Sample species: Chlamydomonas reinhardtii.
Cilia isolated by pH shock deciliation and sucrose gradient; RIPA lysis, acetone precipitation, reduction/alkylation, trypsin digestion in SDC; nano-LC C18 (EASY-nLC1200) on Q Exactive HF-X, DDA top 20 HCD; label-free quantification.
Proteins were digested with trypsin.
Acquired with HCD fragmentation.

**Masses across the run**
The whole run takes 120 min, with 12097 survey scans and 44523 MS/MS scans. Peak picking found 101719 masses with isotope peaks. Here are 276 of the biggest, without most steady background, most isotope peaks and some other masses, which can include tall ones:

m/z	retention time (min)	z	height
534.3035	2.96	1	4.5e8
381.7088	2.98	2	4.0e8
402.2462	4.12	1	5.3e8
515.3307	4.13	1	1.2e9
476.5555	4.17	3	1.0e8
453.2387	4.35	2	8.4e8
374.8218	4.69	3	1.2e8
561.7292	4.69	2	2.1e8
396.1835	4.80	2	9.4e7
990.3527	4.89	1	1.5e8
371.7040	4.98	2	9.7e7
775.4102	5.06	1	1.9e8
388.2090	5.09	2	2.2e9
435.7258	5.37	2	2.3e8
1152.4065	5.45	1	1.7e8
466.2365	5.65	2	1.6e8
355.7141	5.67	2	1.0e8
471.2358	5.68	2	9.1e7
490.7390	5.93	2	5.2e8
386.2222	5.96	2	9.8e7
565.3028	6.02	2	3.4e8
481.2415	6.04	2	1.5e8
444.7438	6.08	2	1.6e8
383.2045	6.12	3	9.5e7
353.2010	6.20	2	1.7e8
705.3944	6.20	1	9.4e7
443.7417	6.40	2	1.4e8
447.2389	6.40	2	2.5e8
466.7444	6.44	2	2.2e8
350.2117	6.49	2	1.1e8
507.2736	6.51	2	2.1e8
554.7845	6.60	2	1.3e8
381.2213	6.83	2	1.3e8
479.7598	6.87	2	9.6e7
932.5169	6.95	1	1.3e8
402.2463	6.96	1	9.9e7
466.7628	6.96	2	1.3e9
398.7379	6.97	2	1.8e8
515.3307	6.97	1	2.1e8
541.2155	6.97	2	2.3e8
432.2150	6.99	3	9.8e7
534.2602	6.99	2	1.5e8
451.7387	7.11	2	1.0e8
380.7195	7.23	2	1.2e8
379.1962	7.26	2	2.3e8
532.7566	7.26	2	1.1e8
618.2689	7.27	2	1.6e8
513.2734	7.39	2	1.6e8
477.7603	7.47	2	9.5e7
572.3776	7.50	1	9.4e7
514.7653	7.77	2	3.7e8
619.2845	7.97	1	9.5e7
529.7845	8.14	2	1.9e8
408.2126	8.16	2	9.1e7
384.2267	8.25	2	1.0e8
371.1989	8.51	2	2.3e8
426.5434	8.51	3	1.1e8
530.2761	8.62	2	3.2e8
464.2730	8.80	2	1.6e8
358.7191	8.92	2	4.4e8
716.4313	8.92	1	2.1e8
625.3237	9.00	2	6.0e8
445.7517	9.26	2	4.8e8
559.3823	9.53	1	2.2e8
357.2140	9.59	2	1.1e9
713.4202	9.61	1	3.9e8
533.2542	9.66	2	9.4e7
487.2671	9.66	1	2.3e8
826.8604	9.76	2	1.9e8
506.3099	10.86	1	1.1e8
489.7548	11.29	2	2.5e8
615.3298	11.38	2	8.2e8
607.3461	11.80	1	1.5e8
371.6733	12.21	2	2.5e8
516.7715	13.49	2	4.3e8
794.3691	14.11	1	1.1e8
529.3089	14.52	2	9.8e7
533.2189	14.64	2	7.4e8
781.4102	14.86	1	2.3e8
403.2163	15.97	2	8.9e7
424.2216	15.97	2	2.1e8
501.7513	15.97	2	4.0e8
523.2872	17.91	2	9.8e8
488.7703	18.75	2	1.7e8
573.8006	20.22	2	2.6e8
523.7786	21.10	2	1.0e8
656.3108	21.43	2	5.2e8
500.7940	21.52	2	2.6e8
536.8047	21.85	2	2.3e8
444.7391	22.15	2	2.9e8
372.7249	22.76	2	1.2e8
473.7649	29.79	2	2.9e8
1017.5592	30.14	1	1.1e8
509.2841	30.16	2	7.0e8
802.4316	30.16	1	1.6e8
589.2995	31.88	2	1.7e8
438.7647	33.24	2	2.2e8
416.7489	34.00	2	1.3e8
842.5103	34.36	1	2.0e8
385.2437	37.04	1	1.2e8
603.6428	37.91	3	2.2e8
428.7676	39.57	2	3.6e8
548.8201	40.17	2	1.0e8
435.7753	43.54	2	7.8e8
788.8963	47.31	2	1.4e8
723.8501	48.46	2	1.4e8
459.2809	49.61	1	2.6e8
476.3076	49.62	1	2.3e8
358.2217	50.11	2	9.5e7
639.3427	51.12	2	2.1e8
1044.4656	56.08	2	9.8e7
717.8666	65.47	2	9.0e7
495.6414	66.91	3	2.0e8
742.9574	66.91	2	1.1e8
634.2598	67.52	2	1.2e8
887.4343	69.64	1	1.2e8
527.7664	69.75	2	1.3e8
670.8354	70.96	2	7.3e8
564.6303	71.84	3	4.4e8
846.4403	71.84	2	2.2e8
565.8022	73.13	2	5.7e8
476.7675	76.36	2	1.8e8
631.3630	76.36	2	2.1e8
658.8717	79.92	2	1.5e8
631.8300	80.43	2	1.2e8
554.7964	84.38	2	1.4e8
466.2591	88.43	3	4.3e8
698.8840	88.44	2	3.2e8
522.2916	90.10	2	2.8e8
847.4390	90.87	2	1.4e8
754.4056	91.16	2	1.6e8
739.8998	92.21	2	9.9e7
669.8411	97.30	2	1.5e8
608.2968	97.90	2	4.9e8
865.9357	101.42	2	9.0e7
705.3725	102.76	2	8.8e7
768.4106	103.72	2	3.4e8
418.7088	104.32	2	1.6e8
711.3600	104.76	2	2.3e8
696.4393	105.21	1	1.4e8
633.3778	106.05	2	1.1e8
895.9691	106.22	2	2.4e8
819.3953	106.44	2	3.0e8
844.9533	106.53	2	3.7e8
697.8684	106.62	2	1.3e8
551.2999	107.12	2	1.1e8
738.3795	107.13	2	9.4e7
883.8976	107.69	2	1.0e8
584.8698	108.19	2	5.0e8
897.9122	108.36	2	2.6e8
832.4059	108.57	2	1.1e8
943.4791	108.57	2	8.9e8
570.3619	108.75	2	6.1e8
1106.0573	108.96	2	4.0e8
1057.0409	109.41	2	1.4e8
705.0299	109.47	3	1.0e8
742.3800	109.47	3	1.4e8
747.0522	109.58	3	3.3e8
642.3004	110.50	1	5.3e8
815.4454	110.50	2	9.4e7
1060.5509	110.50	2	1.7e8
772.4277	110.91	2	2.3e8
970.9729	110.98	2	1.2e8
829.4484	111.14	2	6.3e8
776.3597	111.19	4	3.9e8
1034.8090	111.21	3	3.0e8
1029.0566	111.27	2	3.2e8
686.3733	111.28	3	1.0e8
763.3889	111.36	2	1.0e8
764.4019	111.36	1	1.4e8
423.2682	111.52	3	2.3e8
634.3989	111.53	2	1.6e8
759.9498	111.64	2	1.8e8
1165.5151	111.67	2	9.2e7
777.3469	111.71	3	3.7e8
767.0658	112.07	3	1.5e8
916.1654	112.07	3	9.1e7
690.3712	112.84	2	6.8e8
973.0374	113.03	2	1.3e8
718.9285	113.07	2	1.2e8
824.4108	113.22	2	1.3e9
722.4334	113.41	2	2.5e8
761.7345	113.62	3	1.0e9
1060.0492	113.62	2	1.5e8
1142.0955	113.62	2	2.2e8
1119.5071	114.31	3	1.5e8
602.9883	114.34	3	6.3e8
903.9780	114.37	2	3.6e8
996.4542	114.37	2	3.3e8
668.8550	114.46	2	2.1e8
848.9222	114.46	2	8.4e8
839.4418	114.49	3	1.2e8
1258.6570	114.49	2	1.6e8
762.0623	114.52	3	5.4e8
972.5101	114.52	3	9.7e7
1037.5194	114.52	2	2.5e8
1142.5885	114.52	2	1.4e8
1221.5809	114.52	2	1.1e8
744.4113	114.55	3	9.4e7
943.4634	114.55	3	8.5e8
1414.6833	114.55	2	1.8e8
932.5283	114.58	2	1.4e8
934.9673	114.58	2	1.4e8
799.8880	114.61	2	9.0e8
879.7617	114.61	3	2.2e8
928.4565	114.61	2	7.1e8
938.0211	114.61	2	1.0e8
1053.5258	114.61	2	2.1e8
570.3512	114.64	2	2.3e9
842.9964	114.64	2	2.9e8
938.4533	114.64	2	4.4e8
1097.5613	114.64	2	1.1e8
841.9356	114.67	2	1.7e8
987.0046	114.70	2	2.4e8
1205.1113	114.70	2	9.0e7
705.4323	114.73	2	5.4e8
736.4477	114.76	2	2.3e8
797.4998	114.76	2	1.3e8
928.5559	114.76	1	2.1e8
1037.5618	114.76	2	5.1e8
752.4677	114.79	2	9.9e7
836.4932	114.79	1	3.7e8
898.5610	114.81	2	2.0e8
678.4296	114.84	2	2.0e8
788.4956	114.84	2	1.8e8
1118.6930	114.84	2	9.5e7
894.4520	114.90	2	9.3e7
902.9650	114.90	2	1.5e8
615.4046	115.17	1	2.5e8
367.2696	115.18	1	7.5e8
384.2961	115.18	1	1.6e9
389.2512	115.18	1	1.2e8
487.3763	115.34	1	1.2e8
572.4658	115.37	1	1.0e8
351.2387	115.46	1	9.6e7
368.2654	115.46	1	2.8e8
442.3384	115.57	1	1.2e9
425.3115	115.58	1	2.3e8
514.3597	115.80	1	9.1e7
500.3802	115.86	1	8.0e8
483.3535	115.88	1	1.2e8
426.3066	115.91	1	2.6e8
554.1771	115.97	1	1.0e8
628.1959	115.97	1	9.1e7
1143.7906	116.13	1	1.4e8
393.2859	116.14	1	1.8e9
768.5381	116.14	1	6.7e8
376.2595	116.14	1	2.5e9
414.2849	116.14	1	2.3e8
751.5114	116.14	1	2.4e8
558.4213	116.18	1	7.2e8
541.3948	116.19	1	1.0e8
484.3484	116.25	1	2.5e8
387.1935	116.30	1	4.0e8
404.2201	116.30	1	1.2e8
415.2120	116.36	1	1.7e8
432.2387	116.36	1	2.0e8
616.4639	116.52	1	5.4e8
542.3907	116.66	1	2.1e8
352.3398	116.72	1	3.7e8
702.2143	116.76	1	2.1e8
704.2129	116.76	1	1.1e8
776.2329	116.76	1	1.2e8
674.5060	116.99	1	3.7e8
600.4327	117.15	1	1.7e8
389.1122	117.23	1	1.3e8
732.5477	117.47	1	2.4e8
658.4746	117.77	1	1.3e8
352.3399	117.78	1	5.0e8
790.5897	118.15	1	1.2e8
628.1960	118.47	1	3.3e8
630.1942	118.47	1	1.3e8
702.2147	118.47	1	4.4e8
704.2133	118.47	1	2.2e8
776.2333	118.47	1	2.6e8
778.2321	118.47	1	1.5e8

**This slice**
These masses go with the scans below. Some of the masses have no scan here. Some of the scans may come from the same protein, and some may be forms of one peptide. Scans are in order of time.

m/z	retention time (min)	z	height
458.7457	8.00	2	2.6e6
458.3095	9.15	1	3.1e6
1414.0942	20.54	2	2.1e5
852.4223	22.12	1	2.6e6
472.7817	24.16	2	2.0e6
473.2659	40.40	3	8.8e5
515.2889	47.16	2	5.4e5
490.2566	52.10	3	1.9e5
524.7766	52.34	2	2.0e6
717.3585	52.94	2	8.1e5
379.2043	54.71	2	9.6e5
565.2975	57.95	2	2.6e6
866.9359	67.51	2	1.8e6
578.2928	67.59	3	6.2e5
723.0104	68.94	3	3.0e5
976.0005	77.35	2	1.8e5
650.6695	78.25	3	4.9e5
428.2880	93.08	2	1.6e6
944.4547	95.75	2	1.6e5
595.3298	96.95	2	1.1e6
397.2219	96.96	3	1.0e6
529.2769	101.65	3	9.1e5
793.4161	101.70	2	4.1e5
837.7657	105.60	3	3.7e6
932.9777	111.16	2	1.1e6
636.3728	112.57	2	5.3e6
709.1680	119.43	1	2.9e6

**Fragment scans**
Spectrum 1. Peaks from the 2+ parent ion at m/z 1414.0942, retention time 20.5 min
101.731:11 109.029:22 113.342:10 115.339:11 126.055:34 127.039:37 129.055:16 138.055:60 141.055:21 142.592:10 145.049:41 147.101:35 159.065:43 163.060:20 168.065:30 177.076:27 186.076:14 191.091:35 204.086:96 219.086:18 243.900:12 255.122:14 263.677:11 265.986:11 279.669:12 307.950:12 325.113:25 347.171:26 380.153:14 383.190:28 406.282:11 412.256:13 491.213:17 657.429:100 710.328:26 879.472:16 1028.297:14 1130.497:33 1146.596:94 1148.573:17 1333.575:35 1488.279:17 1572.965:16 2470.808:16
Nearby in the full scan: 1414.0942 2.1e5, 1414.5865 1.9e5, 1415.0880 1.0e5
Top candidate: not identified

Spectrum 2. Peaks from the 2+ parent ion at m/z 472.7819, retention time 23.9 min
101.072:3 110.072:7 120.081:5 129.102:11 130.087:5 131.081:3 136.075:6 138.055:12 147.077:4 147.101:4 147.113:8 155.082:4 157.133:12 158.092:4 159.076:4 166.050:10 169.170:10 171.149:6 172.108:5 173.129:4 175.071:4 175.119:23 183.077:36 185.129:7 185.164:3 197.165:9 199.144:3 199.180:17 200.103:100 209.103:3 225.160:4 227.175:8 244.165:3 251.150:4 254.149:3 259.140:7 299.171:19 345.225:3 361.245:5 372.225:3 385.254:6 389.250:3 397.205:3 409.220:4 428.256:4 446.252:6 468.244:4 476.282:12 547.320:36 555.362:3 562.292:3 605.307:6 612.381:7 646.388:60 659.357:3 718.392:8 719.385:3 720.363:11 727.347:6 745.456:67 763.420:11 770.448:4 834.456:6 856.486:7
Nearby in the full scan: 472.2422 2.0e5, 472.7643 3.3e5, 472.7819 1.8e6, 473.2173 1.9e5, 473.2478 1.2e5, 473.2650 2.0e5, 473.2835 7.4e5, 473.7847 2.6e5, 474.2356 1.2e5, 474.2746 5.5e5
Top candidate: AQVVASLTR
Match confidence: 99%
Marked peaks: 101.072: imm Q; 131.081: internal AS-CO; 158.092: y1-NH3; 159.076: internal AS; 171.149: internal VV-CO; 172.108: a2; 175.119: y1; 183.077: b2-NH3; 199.144: internal VV; 200.103: b2; 259.140: y2-NH3; 299.171: b3; 372.225: y3-NH3; 389.250: y3; 428.256: y8-H2O++; 476.282: y4; 547.320: y5; 646.388: y6; 745.456: y7; 856.486: y8-NH3

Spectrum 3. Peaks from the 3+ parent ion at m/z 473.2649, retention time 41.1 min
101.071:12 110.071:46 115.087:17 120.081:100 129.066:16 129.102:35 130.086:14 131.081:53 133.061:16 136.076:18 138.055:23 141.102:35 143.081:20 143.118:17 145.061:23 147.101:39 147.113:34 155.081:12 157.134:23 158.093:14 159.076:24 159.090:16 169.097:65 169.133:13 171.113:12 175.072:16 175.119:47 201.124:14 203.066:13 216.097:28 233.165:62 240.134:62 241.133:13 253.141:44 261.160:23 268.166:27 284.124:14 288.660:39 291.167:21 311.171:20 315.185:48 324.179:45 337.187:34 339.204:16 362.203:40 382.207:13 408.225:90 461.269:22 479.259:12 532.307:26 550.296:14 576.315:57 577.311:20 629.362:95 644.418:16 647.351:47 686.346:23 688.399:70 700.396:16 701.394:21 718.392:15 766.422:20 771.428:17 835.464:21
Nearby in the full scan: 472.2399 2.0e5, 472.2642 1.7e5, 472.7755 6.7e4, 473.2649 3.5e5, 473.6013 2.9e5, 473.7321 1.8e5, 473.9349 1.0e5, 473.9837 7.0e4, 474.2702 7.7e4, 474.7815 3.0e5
Top candidate: unassigned

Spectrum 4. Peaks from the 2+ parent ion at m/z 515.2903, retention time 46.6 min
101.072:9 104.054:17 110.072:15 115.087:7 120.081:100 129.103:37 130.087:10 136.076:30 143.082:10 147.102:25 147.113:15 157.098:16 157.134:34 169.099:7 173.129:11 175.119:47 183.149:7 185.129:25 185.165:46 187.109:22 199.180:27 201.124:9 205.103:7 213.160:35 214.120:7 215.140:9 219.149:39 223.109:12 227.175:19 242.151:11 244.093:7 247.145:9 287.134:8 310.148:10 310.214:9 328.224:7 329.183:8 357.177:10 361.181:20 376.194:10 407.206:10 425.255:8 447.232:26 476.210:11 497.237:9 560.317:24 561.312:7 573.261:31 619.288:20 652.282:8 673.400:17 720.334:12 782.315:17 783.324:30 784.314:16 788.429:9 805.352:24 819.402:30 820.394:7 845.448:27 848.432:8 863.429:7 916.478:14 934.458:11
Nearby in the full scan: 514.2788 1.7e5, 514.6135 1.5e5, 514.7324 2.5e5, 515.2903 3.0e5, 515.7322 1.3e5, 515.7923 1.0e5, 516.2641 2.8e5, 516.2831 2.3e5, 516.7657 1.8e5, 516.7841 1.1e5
Top candidate: LAGDLLASGGR
Match confidence: 99%
Marked peaks: 157.134: a2; 175.119: y1; 185.129: b2; 242.151: b3; 244.093: internal AGD; 329.183: a4; 357.177: b4; 376.194: y4; 447.232: y5; 560.317: y6; 673.400: y7; 788.429: y8; 845.448: y9; 916.478: y10

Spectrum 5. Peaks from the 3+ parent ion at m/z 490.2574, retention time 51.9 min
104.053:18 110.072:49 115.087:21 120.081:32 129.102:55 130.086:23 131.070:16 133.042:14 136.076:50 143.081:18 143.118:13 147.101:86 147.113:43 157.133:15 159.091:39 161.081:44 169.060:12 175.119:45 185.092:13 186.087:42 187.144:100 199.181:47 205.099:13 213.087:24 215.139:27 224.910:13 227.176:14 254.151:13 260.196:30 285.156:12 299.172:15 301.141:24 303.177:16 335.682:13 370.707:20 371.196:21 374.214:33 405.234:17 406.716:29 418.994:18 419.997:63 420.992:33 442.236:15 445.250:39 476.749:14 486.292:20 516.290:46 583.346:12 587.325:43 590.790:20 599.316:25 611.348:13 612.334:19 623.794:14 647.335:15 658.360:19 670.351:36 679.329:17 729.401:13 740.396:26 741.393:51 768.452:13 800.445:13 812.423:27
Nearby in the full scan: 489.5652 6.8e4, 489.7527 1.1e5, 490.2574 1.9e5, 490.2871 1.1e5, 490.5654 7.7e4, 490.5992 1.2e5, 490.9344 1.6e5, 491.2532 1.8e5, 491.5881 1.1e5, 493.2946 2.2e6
Top candidate: none found
A peptide near this m/z would explain some peaks: KAAADAAAAAAAAAAGAR/3 at m/z 490.60, with 175.119: y1; 303.177: y3; 374.214: y4; 445.250: y5; 516.290: y6; 587.325: y7; 599.316: b7; 658.360: y8; 670.351: b8; 729.401: y9; 741.393: b9; 812.423: b10

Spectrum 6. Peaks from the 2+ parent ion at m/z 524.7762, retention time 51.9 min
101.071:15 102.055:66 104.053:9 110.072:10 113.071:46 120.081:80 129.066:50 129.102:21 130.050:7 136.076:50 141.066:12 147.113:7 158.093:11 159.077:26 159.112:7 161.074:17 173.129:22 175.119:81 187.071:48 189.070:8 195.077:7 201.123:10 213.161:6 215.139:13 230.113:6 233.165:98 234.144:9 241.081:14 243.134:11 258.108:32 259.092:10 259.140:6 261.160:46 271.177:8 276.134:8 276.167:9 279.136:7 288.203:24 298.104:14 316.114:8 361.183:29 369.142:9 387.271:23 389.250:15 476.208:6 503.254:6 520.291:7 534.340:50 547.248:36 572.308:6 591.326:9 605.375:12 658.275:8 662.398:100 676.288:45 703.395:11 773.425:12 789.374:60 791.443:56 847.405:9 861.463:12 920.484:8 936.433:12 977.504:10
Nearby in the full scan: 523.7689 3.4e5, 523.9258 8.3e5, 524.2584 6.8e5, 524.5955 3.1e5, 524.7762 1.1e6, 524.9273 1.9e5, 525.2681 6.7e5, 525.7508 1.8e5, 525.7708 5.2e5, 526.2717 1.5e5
Top candidate: AGEEGAFVLR
Match confidence: 99%
Marked peaks: 101.071: a2; 102.055: imm E; 120.081: imm F; 129.066: b2; 158.093: y1-NH3; 175.119: y1; 230.113: a3; 258.108: b3; 271.177: y2-NH3; 276.134: internal GAF; 288.203: y2; 298.104: internal GEE-H2O; 316.114: internal GEE; 369.142: b4-H2O; 387.271: y3; 534.340: y4; 605.375: y5; 662.398: y6; 773.425: y7-H2O; 791.443: y7; 920.484: y8; 977.504: y9
Probably mixed in: KISQDEYDAMITR/3 at m/z 523.93, with 276.167: y2; 389.250: y3; 520.291: y4; 572.308: b5; 591.326: y5

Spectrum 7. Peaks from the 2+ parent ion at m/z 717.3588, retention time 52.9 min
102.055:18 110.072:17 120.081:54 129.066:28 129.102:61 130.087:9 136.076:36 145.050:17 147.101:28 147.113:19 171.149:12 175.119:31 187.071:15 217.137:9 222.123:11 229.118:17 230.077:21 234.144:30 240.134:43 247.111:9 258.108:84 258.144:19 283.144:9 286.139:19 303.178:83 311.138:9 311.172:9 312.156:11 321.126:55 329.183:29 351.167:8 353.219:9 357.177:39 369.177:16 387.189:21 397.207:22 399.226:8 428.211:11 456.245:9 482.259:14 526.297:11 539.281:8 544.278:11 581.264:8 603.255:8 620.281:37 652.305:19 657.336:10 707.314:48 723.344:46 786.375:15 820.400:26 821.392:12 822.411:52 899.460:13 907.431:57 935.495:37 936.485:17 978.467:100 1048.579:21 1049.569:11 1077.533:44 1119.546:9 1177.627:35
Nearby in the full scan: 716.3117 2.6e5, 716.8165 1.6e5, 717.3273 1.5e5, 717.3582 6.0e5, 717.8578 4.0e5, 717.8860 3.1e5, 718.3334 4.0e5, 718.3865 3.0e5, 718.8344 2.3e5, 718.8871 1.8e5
Top candidate: AGEVVASLSPC[Carbamidomethyl]TSR
Match confidence: 99%
Marked peaks: 102.055: imm E; 129.066: b2; 175.119: y1; 258.108: b3; 286.139: internal GEV; 329.183: a4; 357.177: b4; 399.226: internal EVVA; 456.245: b5; 603.255: y5-NH3; 620.281: y5; 707.314: y6; 820.400: y7; 907.431: y8; 978.467: y9; 1077.533: y10
Probably mixed in: EKELLVAAYDQR/2 at m/z 717.89, with 258.144: b2; 303.178: y2; 387.189: b3; 581.264: y4; 652.305: y5; 723.344: y6; 822.411: y7; 935.495: y8; 1048.579: y9; 1177.627: y10

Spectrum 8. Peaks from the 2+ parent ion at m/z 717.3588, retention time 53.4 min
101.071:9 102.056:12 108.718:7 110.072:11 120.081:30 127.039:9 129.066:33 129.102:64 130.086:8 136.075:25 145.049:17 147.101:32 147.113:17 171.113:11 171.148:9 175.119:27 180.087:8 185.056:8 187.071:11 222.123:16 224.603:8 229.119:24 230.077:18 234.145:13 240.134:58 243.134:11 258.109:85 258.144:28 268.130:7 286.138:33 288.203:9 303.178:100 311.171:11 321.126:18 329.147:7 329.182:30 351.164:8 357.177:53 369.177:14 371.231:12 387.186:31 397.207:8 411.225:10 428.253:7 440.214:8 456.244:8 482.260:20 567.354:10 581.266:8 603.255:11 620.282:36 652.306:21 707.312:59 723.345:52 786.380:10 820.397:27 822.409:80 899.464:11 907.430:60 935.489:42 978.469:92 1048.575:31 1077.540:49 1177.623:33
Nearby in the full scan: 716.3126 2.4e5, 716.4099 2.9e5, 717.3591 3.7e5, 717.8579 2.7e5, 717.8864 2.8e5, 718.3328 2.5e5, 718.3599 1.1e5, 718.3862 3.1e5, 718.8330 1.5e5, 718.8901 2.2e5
Same precursor as scan 7. The peaks in common include scan 7's b5, y1, y5, y6, y7, y8, y9 and y10.
Top candidate: AGEVVASLSPC[Carbamidomethyl]TSR
Match confidence: 99%
Marked peaks: 101.071: a2; 102.056: imm E; 129.066: b2; 175.119: y1; 258.109: b3; 268.130: internal GEV-H2O; 286.138: internal GEV; 329.182: a4; 357.177: b4; 371.231: internal VASL; 428.253: a5; 456.244: b5; 603.255: y5-NH3; 620.282: y5; 707.312: y6; 820.397: y7; 907.430: y8; 978.469: y9; 1077.540: y10
Probably mixed in: EKELLVAAYDQR/2 at m/z 717.88, with 258.144: b2; 303.178: y2; 387.186: b3; 581.266: y4; 652.306: y5; 723.345: y6; 822.409: y7; 935.489: y8; 1048.575: y9; 1177.623: y10

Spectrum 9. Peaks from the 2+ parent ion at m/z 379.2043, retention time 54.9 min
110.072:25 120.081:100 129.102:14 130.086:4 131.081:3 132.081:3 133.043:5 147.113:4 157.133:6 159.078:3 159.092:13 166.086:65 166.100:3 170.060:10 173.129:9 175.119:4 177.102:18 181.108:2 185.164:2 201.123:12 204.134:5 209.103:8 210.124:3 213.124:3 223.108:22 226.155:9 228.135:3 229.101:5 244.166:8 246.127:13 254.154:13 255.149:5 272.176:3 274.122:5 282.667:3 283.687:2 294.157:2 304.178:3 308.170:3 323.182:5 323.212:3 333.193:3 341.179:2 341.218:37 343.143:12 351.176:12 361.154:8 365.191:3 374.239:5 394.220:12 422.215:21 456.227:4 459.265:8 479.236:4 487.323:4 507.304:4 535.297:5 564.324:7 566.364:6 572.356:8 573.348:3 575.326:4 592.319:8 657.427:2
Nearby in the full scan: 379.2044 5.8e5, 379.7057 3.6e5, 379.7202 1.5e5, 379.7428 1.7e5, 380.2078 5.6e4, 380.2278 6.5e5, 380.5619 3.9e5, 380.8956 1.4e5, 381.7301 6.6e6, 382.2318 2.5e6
Top candidate: GGVHALGF
Match confidence: 90%
Marked peaks: 110.072: imm H; 120.081: imm F; 166.086: y1; 181.108: internal HA-CO; 209.103: internal HA; 223.108: y2; 294.157: internal GVH; 308.170: internal VHA; 323.182: a4; 351.176: b4; 365.191: internal GVHA; 394.220: a5; 422.215: b5; 507.304: a6; 535.297: b6; 564.324: a7; 592.319: b7

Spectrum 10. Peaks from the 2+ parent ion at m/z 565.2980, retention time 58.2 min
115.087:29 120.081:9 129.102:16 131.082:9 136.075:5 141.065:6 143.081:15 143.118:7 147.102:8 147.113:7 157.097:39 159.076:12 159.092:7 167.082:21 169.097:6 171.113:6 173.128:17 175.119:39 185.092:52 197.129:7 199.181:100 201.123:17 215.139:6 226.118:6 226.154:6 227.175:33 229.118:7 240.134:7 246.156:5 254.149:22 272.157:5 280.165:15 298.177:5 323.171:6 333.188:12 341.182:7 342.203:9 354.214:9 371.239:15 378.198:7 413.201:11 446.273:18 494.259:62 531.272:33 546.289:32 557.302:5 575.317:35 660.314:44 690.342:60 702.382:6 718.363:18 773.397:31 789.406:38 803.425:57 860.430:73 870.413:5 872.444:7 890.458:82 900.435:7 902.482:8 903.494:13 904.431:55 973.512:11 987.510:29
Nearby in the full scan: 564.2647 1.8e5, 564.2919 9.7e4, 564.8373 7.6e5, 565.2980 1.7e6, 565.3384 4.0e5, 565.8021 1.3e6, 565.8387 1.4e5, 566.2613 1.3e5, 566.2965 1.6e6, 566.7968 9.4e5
Top candidate: AAPSLDELSAR
Match confidence: 99%
Marked peaks: 115.087: a2; 143.081: b2; 175.119: y1; 240.134: b3; 246.156: y2; 280.165: internal PSL-H2O; 298.177: internal PSL; 333.188: y3; 413.201: internal PSLD; 446.273: y4; 494.259: y9++; 557.302: y5-H2O; 575.317: y5; 690.342: y6; 803.425: y7; 872.444: y8-H2O; 890.458: y8; 987.510: y9

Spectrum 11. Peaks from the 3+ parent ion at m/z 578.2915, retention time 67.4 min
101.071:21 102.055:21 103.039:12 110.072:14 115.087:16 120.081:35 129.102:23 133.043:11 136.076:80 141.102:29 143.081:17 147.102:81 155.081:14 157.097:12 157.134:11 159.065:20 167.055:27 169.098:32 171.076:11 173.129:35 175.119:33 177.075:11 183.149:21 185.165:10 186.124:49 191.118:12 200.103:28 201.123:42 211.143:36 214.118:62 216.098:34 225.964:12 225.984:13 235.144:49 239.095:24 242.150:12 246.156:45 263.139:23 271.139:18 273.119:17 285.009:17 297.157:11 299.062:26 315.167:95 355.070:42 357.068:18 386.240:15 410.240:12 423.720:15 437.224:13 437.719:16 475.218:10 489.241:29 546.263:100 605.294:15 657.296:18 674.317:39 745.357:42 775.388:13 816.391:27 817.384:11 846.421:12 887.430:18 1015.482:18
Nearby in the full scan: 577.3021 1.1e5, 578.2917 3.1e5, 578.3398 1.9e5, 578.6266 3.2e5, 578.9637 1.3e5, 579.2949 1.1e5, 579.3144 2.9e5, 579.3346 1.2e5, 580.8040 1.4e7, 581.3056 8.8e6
Top candidate: VYEAAALGAAAAQGGGEAR
Match confidence: 99%
Marked peaks: 101.071: imm Q; 102.055: imm E; 136.076: imm Y; 175.119: y1; 200.103: internal GAA; 214.118: internal AAA; 235.144: a2; 242.150: internal ALG; 246.156: y2; 263.139: b2; 271.139: internal AAQ; 489.241: y5; 546.263: y6; 605.294: b6; 657.296: y7-NH3; 674.317: y7; 745.357: y8; 775.388: b8; 816.391: y9; 817.384: y18++; 846.421: b9; 887.430: y10; 1015.482: y12

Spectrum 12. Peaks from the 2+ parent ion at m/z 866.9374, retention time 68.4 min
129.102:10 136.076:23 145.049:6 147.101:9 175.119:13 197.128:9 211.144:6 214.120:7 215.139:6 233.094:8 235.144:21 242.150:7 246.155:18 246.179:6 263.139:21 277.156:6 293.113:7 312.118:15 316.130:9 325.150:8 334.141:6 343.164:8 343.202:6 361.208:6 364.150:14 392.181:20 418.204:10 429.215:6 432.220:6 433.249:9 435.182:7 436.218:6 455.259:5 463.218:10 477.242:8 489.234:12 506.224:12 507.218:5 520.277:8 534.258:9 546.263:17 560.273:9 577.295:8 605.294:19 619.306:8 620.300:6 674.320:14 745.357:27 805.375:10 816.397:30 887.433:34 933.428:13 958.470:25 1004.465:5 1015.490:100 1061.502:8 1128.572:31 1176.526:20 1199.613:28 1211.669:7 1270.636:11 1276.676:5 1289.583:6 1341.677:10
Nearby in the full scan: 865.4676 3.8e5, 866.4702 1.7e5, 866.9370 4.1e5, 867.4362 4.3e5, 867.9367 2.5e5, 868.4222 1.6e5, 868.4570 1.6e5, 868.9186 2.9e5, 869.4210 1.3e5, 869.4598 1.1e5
The same neutral mass as scan 11, at another charge. Recurring here: that scan's y1, y2, y6, y7, y8, y9, y10 and y12.
Top candidate: VYEAAALGAAAAQGGGEAR
Match confidence: 99%
Marked peaks: 136.076: imm Y; 175.119: y1; 214.120: internal AAA; 235.144: a2; 242.150: internal ALG; 246.155: y2; 263.139: b2; 293.113: internal YE; 343.164: internal EAAA; 364.150: internal YEA; 392.181: b3; 432.220: y4; 463.218: b4; 534.258: b5; 546.263: y6; 577.295: a6; 605.294: b6; 674.320: y7; 745.357: y8; 816.397: y9; 887.433: y10; 958.470: y11; 1015.490: y12; 1128.572: y13; 1199.613: y14; 1270.636: y15; 1341.677: y16

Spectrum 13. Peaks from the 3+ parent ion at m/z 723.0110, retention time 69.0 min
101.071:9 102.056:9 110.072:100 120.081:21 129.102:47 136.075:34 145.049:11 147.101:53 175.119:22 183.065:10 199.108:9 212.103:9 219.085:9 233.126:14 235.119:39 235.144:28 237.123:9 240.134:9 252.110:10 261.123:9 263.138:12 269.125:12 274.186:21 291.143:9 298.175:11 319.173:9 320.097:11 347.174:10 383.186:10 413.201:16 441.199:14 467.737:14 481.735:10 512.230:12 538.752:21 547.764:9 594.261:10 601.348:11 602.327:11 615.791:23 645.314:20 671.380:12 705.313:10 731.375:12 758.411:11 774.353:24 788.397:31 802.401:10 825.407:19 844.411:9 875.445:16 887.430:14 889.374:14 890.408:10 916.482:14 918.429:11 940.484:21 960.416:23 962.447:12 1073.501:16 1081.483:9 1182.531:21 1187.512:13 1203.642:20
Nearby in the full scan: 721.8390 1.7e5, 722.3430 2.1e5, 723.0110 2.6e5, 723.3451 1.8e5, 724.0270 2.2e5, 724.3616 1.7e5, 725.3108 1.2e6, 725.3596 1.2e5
Top candidate: HPYVAQFHNLADEPVC[Carbamidomethyl]NR
Match confidence: 90%
Marked peaks: 101.071: imm Q; 102.056: imm E; 110.072: imm H; 120.081: imm F; 136.075: imm Y; 175.119: y1; 235.119: b2; 413.201: b7-H2O++; 441.199: internal DEPV; 481.735: b8-H2O++; 538.752: b9-H2O++; 547.764: b9++; 645.314: y5; 774.353: y6; 825.407: b7-H2O; 889.374: y7; 960.416: y8; 962.447: b8-H2O; 1073.501: y9

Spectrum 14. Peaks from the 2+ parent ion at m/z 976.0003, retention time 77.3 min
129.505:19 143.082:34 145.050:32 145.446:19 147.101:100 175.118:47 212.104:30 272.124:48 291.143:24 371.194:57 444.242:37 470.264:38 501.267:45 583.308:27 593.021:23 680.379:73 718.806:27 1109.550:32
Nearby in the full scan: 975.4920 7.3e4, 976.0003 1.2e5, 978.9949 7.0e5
Top candidate: AAEVVVC[Carbamidomethyl]LGQQDPTVAHR via the M+1 peak
Match confidence: 90%
Marked peaks: 143.082: b2; 175.118: y1; 272.124: b3; 371.194: b4; 470.264: b5; 680.379: y6

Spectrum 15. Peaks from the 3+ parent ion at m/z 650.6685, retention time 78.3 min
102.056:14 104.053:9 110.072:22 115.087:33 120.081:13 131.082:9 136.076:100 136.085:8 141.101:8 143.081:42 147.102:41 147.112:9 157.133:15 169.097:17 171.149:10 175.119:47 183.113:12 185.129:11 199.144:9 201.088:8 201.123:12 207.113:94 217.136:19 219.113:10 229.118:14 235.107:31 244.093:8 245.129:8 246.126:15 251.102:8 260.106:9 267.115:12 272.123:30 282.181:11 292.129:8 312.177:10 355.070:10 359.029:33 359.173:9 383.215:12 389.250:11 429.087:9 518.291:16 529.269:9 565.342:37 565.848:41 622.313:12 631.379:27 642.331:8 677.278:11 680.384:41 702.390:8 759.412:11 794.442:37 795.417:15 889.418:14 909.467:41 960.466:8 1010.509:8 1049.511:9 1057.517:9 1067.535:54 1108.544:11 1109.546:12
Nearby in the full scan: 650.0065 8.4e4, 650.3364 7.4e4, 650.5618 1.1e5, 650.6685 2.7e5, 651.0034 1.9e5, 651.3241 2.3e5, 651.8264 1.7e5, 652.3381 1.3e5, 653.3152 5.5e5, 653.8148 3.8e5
Top candidate: AAEVVVC[Carbamidomethyl]LGQQDPTVAHR
Match confidence: 90%
Marked peaks: 102.056: imm E; 110.072: imm H; 115.087: a2; 143.081: b2; 175.119: y1; 272.123: b3; 312.177: y2; 359.173: internal VVC[Carbamidomethyl]; 383.215: y3; 680.384: y6; 795.417: y7; 1108.544: y10; 1109.546: y10 isotope

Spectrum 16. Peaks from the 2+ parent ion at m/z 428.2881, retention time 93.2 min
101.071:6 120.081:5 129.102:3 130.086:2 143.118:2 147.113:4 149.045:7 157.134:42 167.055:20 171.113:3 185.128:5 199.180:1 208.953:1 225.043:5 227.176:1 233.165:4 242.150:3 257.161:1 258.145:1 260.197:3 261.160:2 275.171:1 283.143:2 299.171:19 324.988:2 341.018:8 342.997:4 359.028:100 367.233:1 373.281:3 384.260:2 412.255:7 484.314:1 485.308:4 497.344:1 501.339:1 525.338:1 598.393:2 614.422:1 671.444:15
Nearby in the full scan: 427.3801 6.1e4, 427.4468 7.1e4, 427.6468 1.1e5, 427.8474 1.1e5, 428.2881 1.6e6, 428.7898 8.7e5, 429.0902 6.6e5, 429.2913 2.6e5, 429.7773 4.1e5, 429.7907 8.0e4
Top candidate: AIGLQILK
Match confidence: 99%
Marked peaks: 101.071: imm Q; 129.102: y1-H2O; 130.086: y1-NH3; 147.113: y1; 157.134: a2; 185.128: b2; 242.150: b3; 260.197: y2; 299.171: internal GLQ; 373.281: y3; 412.255: internal IGLQ; 484.314: y4-NH3; 501.339: y4; 614.422: y5; 671.444: y6

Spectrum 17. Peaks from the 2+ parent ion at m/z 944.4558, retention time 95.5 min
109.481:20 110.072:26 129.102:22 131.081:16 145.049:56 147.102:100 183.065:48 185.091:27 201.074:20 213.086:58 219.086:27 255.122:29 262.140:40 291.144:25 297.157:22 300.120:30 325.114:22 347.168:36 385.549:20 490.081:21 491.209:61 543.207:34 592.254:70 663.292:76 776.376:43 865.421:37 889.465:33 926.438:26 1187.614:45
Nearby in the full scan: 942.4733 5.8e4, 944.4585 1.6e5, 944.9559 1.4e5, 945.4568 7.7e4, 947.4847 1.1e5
Top candidate: SAPDSGGEGLQLLATGGDDK
Match confidence: 90%
Marked peaks: 129.102: y1-H2O; 131.081: a2; 262.140: y2; 300.120: internal PDS; 491.209: y5; 543.207: internal PDSGGE; 592.254: y6; 663.292: y7; 776.376: y8; 865.421: y18++; 889.465: y9; 1187.614: y12

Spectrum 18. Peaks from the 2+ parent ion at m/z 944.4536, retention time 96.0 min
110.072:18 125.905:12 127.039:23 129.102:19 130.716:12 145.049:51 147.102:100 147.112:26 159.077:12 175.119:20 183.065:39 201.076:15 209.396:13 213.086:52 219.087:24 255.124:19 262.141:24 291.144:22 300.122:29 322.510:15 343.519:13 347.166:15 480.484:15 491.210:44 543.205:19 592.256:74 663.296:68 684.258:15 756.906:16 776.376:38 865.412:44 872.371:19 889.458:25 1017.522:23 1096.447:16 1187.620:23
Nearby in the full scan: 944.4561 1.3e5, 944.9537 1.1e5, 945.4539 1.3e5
Same precursor as scan 17. The peaks in common include scan 17's y2, y5, y6, y7, y8, y9, y12 and y18++.
Top candidate: SAPDSGGEGLQLLATGGDDK
Match confidence: 99%
Marked peaks: 129.102: y1-H2O; 147.112: y1; 159.077: b2; 262.141: y2; 491.210: y5; 543.205: internal PDSGGE; 592.256: y6; 663.296: y7; 776.376: y8; 865.412: y18++; 889.458: y9; 1017.522: y10; 1187.620: y12

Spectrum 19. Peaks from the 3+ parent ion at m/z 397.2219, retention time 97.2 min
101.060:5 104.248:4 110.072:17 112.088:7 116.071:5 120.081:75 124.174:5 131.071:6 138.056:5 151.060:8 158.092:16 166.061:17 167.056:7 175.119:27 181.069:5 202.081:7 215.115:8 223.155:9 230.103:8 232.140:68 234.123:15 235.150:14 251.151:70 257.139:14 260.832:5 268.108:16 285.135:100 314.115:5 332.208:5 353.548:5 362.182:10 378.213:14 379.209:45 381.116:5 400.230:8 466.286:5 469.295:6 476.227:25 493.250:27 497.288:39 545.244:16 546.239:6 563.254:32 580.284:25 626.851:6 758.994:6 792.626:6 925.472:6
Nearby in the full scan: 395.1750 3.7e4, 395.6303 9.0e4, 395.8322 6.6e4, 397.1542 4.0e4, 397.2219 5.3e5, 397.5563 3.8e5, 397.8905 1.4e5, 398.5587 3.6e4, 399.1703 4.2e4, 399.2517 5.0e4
Top candidate: FHIVLSNFGR
Match confidence: 99%
Marked peaks: 110.072: imm H; 112.088: imm R-NH3; 120.081: imm F; 158.092: y1-NH3; 175.119: y1; 202.081: internal SN; 215.115: y2-NH3; 223.155: internal HI-CO; 232.140: y2; 251.151: internal HI; 257.139: a2; 285.135: b2; 362.182: y3-NH3; 379.209: y3; 469.295: a4; 476.227: y4-NH3; 493.250: y4; 497.288: b4; 563.254: y5-NH3; 580.284: y5

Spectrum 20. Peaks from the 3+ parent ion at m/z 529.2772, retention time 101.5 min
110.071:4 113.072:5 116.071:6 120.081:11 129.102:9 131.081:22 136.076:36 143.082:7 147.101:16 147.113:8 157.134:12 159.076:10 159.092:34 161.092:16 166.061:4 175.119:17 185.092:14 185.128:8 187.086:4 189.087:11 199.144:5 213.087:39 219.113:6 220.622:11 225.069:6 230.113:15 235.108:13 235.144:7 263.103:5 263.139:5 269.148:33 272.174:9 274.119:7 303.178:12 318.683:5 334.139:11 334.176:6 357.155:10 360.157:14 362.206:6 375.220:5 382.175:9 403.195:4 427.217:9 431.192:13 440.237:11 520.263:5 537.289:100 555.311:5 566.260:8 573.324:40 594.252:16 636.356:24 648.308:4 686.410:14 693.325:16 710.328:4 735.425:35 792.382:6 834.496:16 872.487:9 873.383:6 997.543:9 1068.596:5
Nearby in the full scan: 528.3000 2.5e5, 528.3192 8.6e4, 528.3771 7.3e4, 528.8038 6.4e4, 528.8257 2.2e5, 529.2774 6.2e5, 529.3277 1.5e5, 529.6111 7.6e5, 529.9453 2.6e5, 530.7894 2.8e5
Top candidate: ASPDFAYVVVPHAGR
Match confidence: 99%
Marked peaks: 110.071: imm H; 120.081: imm F; 131.081: a2; 136.076: imm Y; 159.076: b2; 175.119: y1; 185.092: internal SP; 199.144: internal VV; 213.087: internal PD; 219.113: internal FA; 220.622: y4++; 235.108: internal AY; 235.144: internal YV-CO; 263.103: internal DF; 263.139: internal YV; 269.148: y5++; 303.178: y3; 318.683: y6++; 334.139: internal DFA; 334.176: internal AYV; 360.157: internal PDF; 362.206: internal YVV; 382.175: internal FAY; 431.192: internal PDFA; 440.237: y4; 520.263: y5-NH3; 537.289: y5; 594.252: internal PDFAY; 636.356: y6; 693.325: internal PDFAYV; 735.425: y7; 834.496: y8; 1068.596: y10

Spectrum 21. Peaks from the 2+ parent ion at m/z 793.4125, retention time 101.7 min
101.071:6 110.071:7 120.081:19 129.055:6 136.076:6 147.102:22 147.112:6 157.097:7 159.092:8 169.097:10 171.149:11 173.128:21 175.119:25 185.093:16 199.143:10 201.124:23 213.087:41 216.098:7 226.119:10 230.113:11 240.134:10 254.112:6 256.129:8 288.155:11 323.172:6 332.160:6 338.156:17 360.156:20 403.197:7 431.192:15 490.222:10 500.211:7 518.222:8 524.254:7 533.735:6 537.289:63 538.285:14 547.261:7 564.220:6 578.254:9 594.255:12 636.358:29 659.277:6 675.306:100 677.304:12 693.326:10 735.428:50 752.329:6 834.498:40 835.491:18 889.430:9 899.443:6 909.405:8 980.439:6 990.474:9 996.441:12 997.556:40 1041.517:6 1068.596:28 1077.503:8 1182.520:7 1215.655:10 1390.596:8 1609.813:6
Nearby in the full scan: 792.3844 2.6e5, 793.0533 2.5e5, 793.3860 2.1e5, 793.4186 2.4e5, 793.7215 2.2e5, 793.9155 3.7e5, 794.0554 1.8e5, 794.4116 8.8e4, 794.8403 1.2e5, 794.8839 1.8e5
The same neutral mass as scan 20, at another charge and at about the same time. The peaks in common include scan 20's y1, y5, y6, y7, y8 and y10.
Top candidate: ASPDFAYVVVPHAGR
Match confidence: 99%
Marked peaks: 110.071: imm H; 120.081: imm F; 136.076: imm Y; 175.119: y1; 256.129: b3; 360.156: internal PDF; 431.192: internal PDFA; 500.211: b5-H2O; 518.222: b5; 537.289: y5; 594.255: internal PDFAY; 636.358: y6; 693.326: internal PDFAYV; 735.428: y7; 752.329: b7; 834.498: y8; 997.556: y9; 1068.596: y10; 1215.655: y11

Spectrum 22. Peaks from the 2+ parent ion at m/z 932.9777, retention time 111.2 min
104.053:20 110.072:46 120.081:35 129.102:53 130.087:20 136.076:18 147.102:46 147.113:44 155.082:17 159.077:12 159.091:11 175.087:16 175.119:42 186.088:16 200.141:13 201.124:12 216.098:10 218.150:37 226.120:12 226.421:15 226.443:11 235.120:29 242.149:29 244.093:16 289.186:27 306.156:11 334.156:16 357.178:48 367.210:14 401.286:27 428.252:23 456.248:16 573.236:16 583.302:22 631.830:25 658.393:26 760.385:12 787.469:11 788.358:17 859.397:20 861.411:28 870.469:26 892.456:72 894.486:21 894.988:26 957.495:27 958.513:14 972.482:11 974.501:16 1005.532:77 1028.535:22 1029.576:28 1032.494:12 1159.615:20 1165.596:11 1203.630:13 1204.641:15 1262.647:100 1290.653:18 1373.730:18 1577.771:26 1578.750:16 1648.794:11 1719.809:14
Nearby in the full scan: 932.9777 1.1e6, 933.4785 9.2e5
Top candidate: LQDVFPHASPDAADLLR
Match confidence: 90%
Marked peaks: 110.072: imm H; 120.081: imm F; 175.119: y1; 242.149: b2; 306.156: internal PHA; 357.178: b3; 401.286: y3; 428.252: a4; 456.248: b4; 583.302: y11++; 631.830: y12++; 658.393: y6; 870.469: y8; 957.495: y9; 1028.535: y10; 1165.596: y11; 1262.647: y12; 1577.771: b15

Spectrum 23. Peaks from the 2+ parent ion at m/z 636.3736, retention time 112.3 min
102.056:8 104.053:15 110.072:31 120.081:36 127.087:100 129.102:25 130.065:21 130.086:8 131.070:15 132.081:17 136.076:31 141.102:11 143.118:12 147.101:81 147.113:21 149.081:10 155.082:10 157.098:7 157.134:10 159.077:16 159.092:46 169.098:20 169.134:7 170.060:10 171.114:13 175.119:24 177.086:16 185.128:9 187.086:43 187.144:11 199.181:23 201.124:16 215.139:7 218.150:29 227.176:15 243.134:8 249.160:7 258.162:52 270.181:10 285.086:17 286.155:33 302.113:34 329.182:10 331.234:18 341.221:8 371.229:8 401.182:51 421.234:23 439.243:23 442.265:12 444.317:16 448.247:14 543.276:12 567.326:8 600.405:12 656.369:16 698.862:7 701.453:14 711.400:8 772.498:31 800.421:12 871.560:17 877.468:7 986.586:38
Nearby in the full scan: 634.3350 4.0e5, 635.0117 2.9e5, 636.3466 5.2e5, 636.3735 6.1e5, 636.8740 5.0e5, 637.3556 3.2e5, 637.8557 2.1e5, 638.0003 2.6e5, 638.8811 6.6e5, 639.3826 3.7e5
Top candidate: VWDVATGVLIAK
Match confidence: 99%
Marked peaks: 129.102: y1-H2O; 130.086: y1-NH3; 147.113: y1; 159.092: imm W; 201.124: y2-NH3; 218.150: y2; 258.162: a2; 270.181: internal GVL; 286.155: b2; 329.182: internal VATG; 331.234: y3; 371.229: internal TGVL; 401.182: b3; 444.317: y4; 600.405: y6; 701.453: y7; 772.498: y8; 871.560: y9; 986.586: y10

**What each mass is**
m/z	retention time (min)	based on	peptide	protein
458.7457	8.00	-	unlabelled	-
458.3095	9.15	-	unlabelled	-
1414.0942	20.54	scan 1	unlabelled	-
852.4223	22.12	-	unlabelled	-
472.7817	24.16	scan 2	AQVVASLTR	Calpain catalytic domain-containing protein (A0A2K3DB06)
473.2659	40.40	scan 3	unlabelled	-
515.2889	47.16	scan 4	LAGDLLASGGR	NACHT domain-containing protein (A0A2K3CQG1)
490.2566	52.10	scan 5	unlabelled	-
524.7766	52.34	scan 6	AGEEGAFVLR	Calpain catalytic domain-containing protein (A0A2K3DB06)
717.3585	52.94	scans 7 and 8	AGEVVASLSPC[Carbamidomethyl]TSR	Calpain catalytic domain-containing protein (A0A2K3DB06)
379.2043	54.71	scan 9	GGVHALGF	NACHT domain-containing protein (A0A2K3CQG1)
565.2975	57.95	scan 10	AAPSLDELSAR	NACHT domain-containing protein (A0A2K3CQG1)
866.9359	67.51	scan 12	VYEAAALGAAAAQGGGEAR	NACHT domain-containing protein (A0A2K3CQG1)
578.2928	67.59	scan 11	VYEAAALGAAAAQGGGEAR	NACHT domain-containing protein (A0A2K3CQG1)
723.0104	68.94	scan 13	HPYVAQFHNLADEPVC[Carbamidomethyl]NR	Mitogen-activated protein kinase (A0A2K3D1L5)
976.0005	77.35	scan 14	AAEVVVC[Carbamidomethyl]LGQQDPTVAHR via the M+1 peak	Calpain catalytic domain-containing protein (A0A2K3DB06)
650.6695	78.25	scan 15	AAEVVVC[Carbamidomethyl]LGQQDPTVAHR	Calpain catalytic domain-containing protein (A0A2K3DB06)
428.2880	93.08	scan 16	AIGLQILK	Calpain catalytic domain-containing protein (A0A2K3DB06)
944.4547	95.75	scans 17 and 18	SAPDSGGEGLQLLATGGDDK	NACHT domain-containing protein (A0A2K3CQG1)
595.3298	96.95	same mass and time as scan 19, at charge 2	FHIVLSNFGR	Calpain catalytic domain-containing protein (A0A2K3DB06)
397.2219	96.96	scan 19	FHIVLSNFGR	Calpain catalytic domain-containing protein (A0A2K3DB06)
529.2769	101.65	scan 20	ASPDFAYVVVPHAGR	Calpain catalytic domain-containing protein (A0A2K3DB06)
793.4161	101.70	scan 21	ASPDFAYVVVPHAGR	Calpain catalytic domain-containing protein (A0A2K3DB06)
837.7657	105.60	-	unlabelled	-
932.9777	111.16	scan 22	LQDVFPHASPDAADLLR	Mitogen-activated protein kinase (A0A2K3D1L5)
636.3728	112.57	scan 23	VWDVATGVLIAK	NACHT domain-containing protein (A0A2K3CQG1)
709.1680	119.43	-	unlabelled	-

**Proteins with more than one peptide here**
- Scans 2, 6, 7, 8, 14, 15, 16, 19, 20 and 21: 7 peptides of Calpain catalytic domain-containing protein (CHLRE_10g448850v5, A0A2K3DB06). These scans cover residues 496-513, 524-531, 545-558, 566-590, 642-650 and 783-792 of its 891 residues.
- Scans 4, 9, 10, 11, 12, 17, 18 and 23: 6 peptides of NACHT domain-containing protein (CHLRE_17g723450v5, A0A2K3CQG1). These scans cover residues 1404-1415, 1503-1513, 1598-1625, 1654-1664 and 1707-1725 of its 1807 residues.
- Scans 13 and 22: 2 peptides of Mitogen-activated protein kinase (CHLRE_13g607300v5, A0A2K3D1L5). These scans cover residues 266-282 and 301-318 of its 433 residues.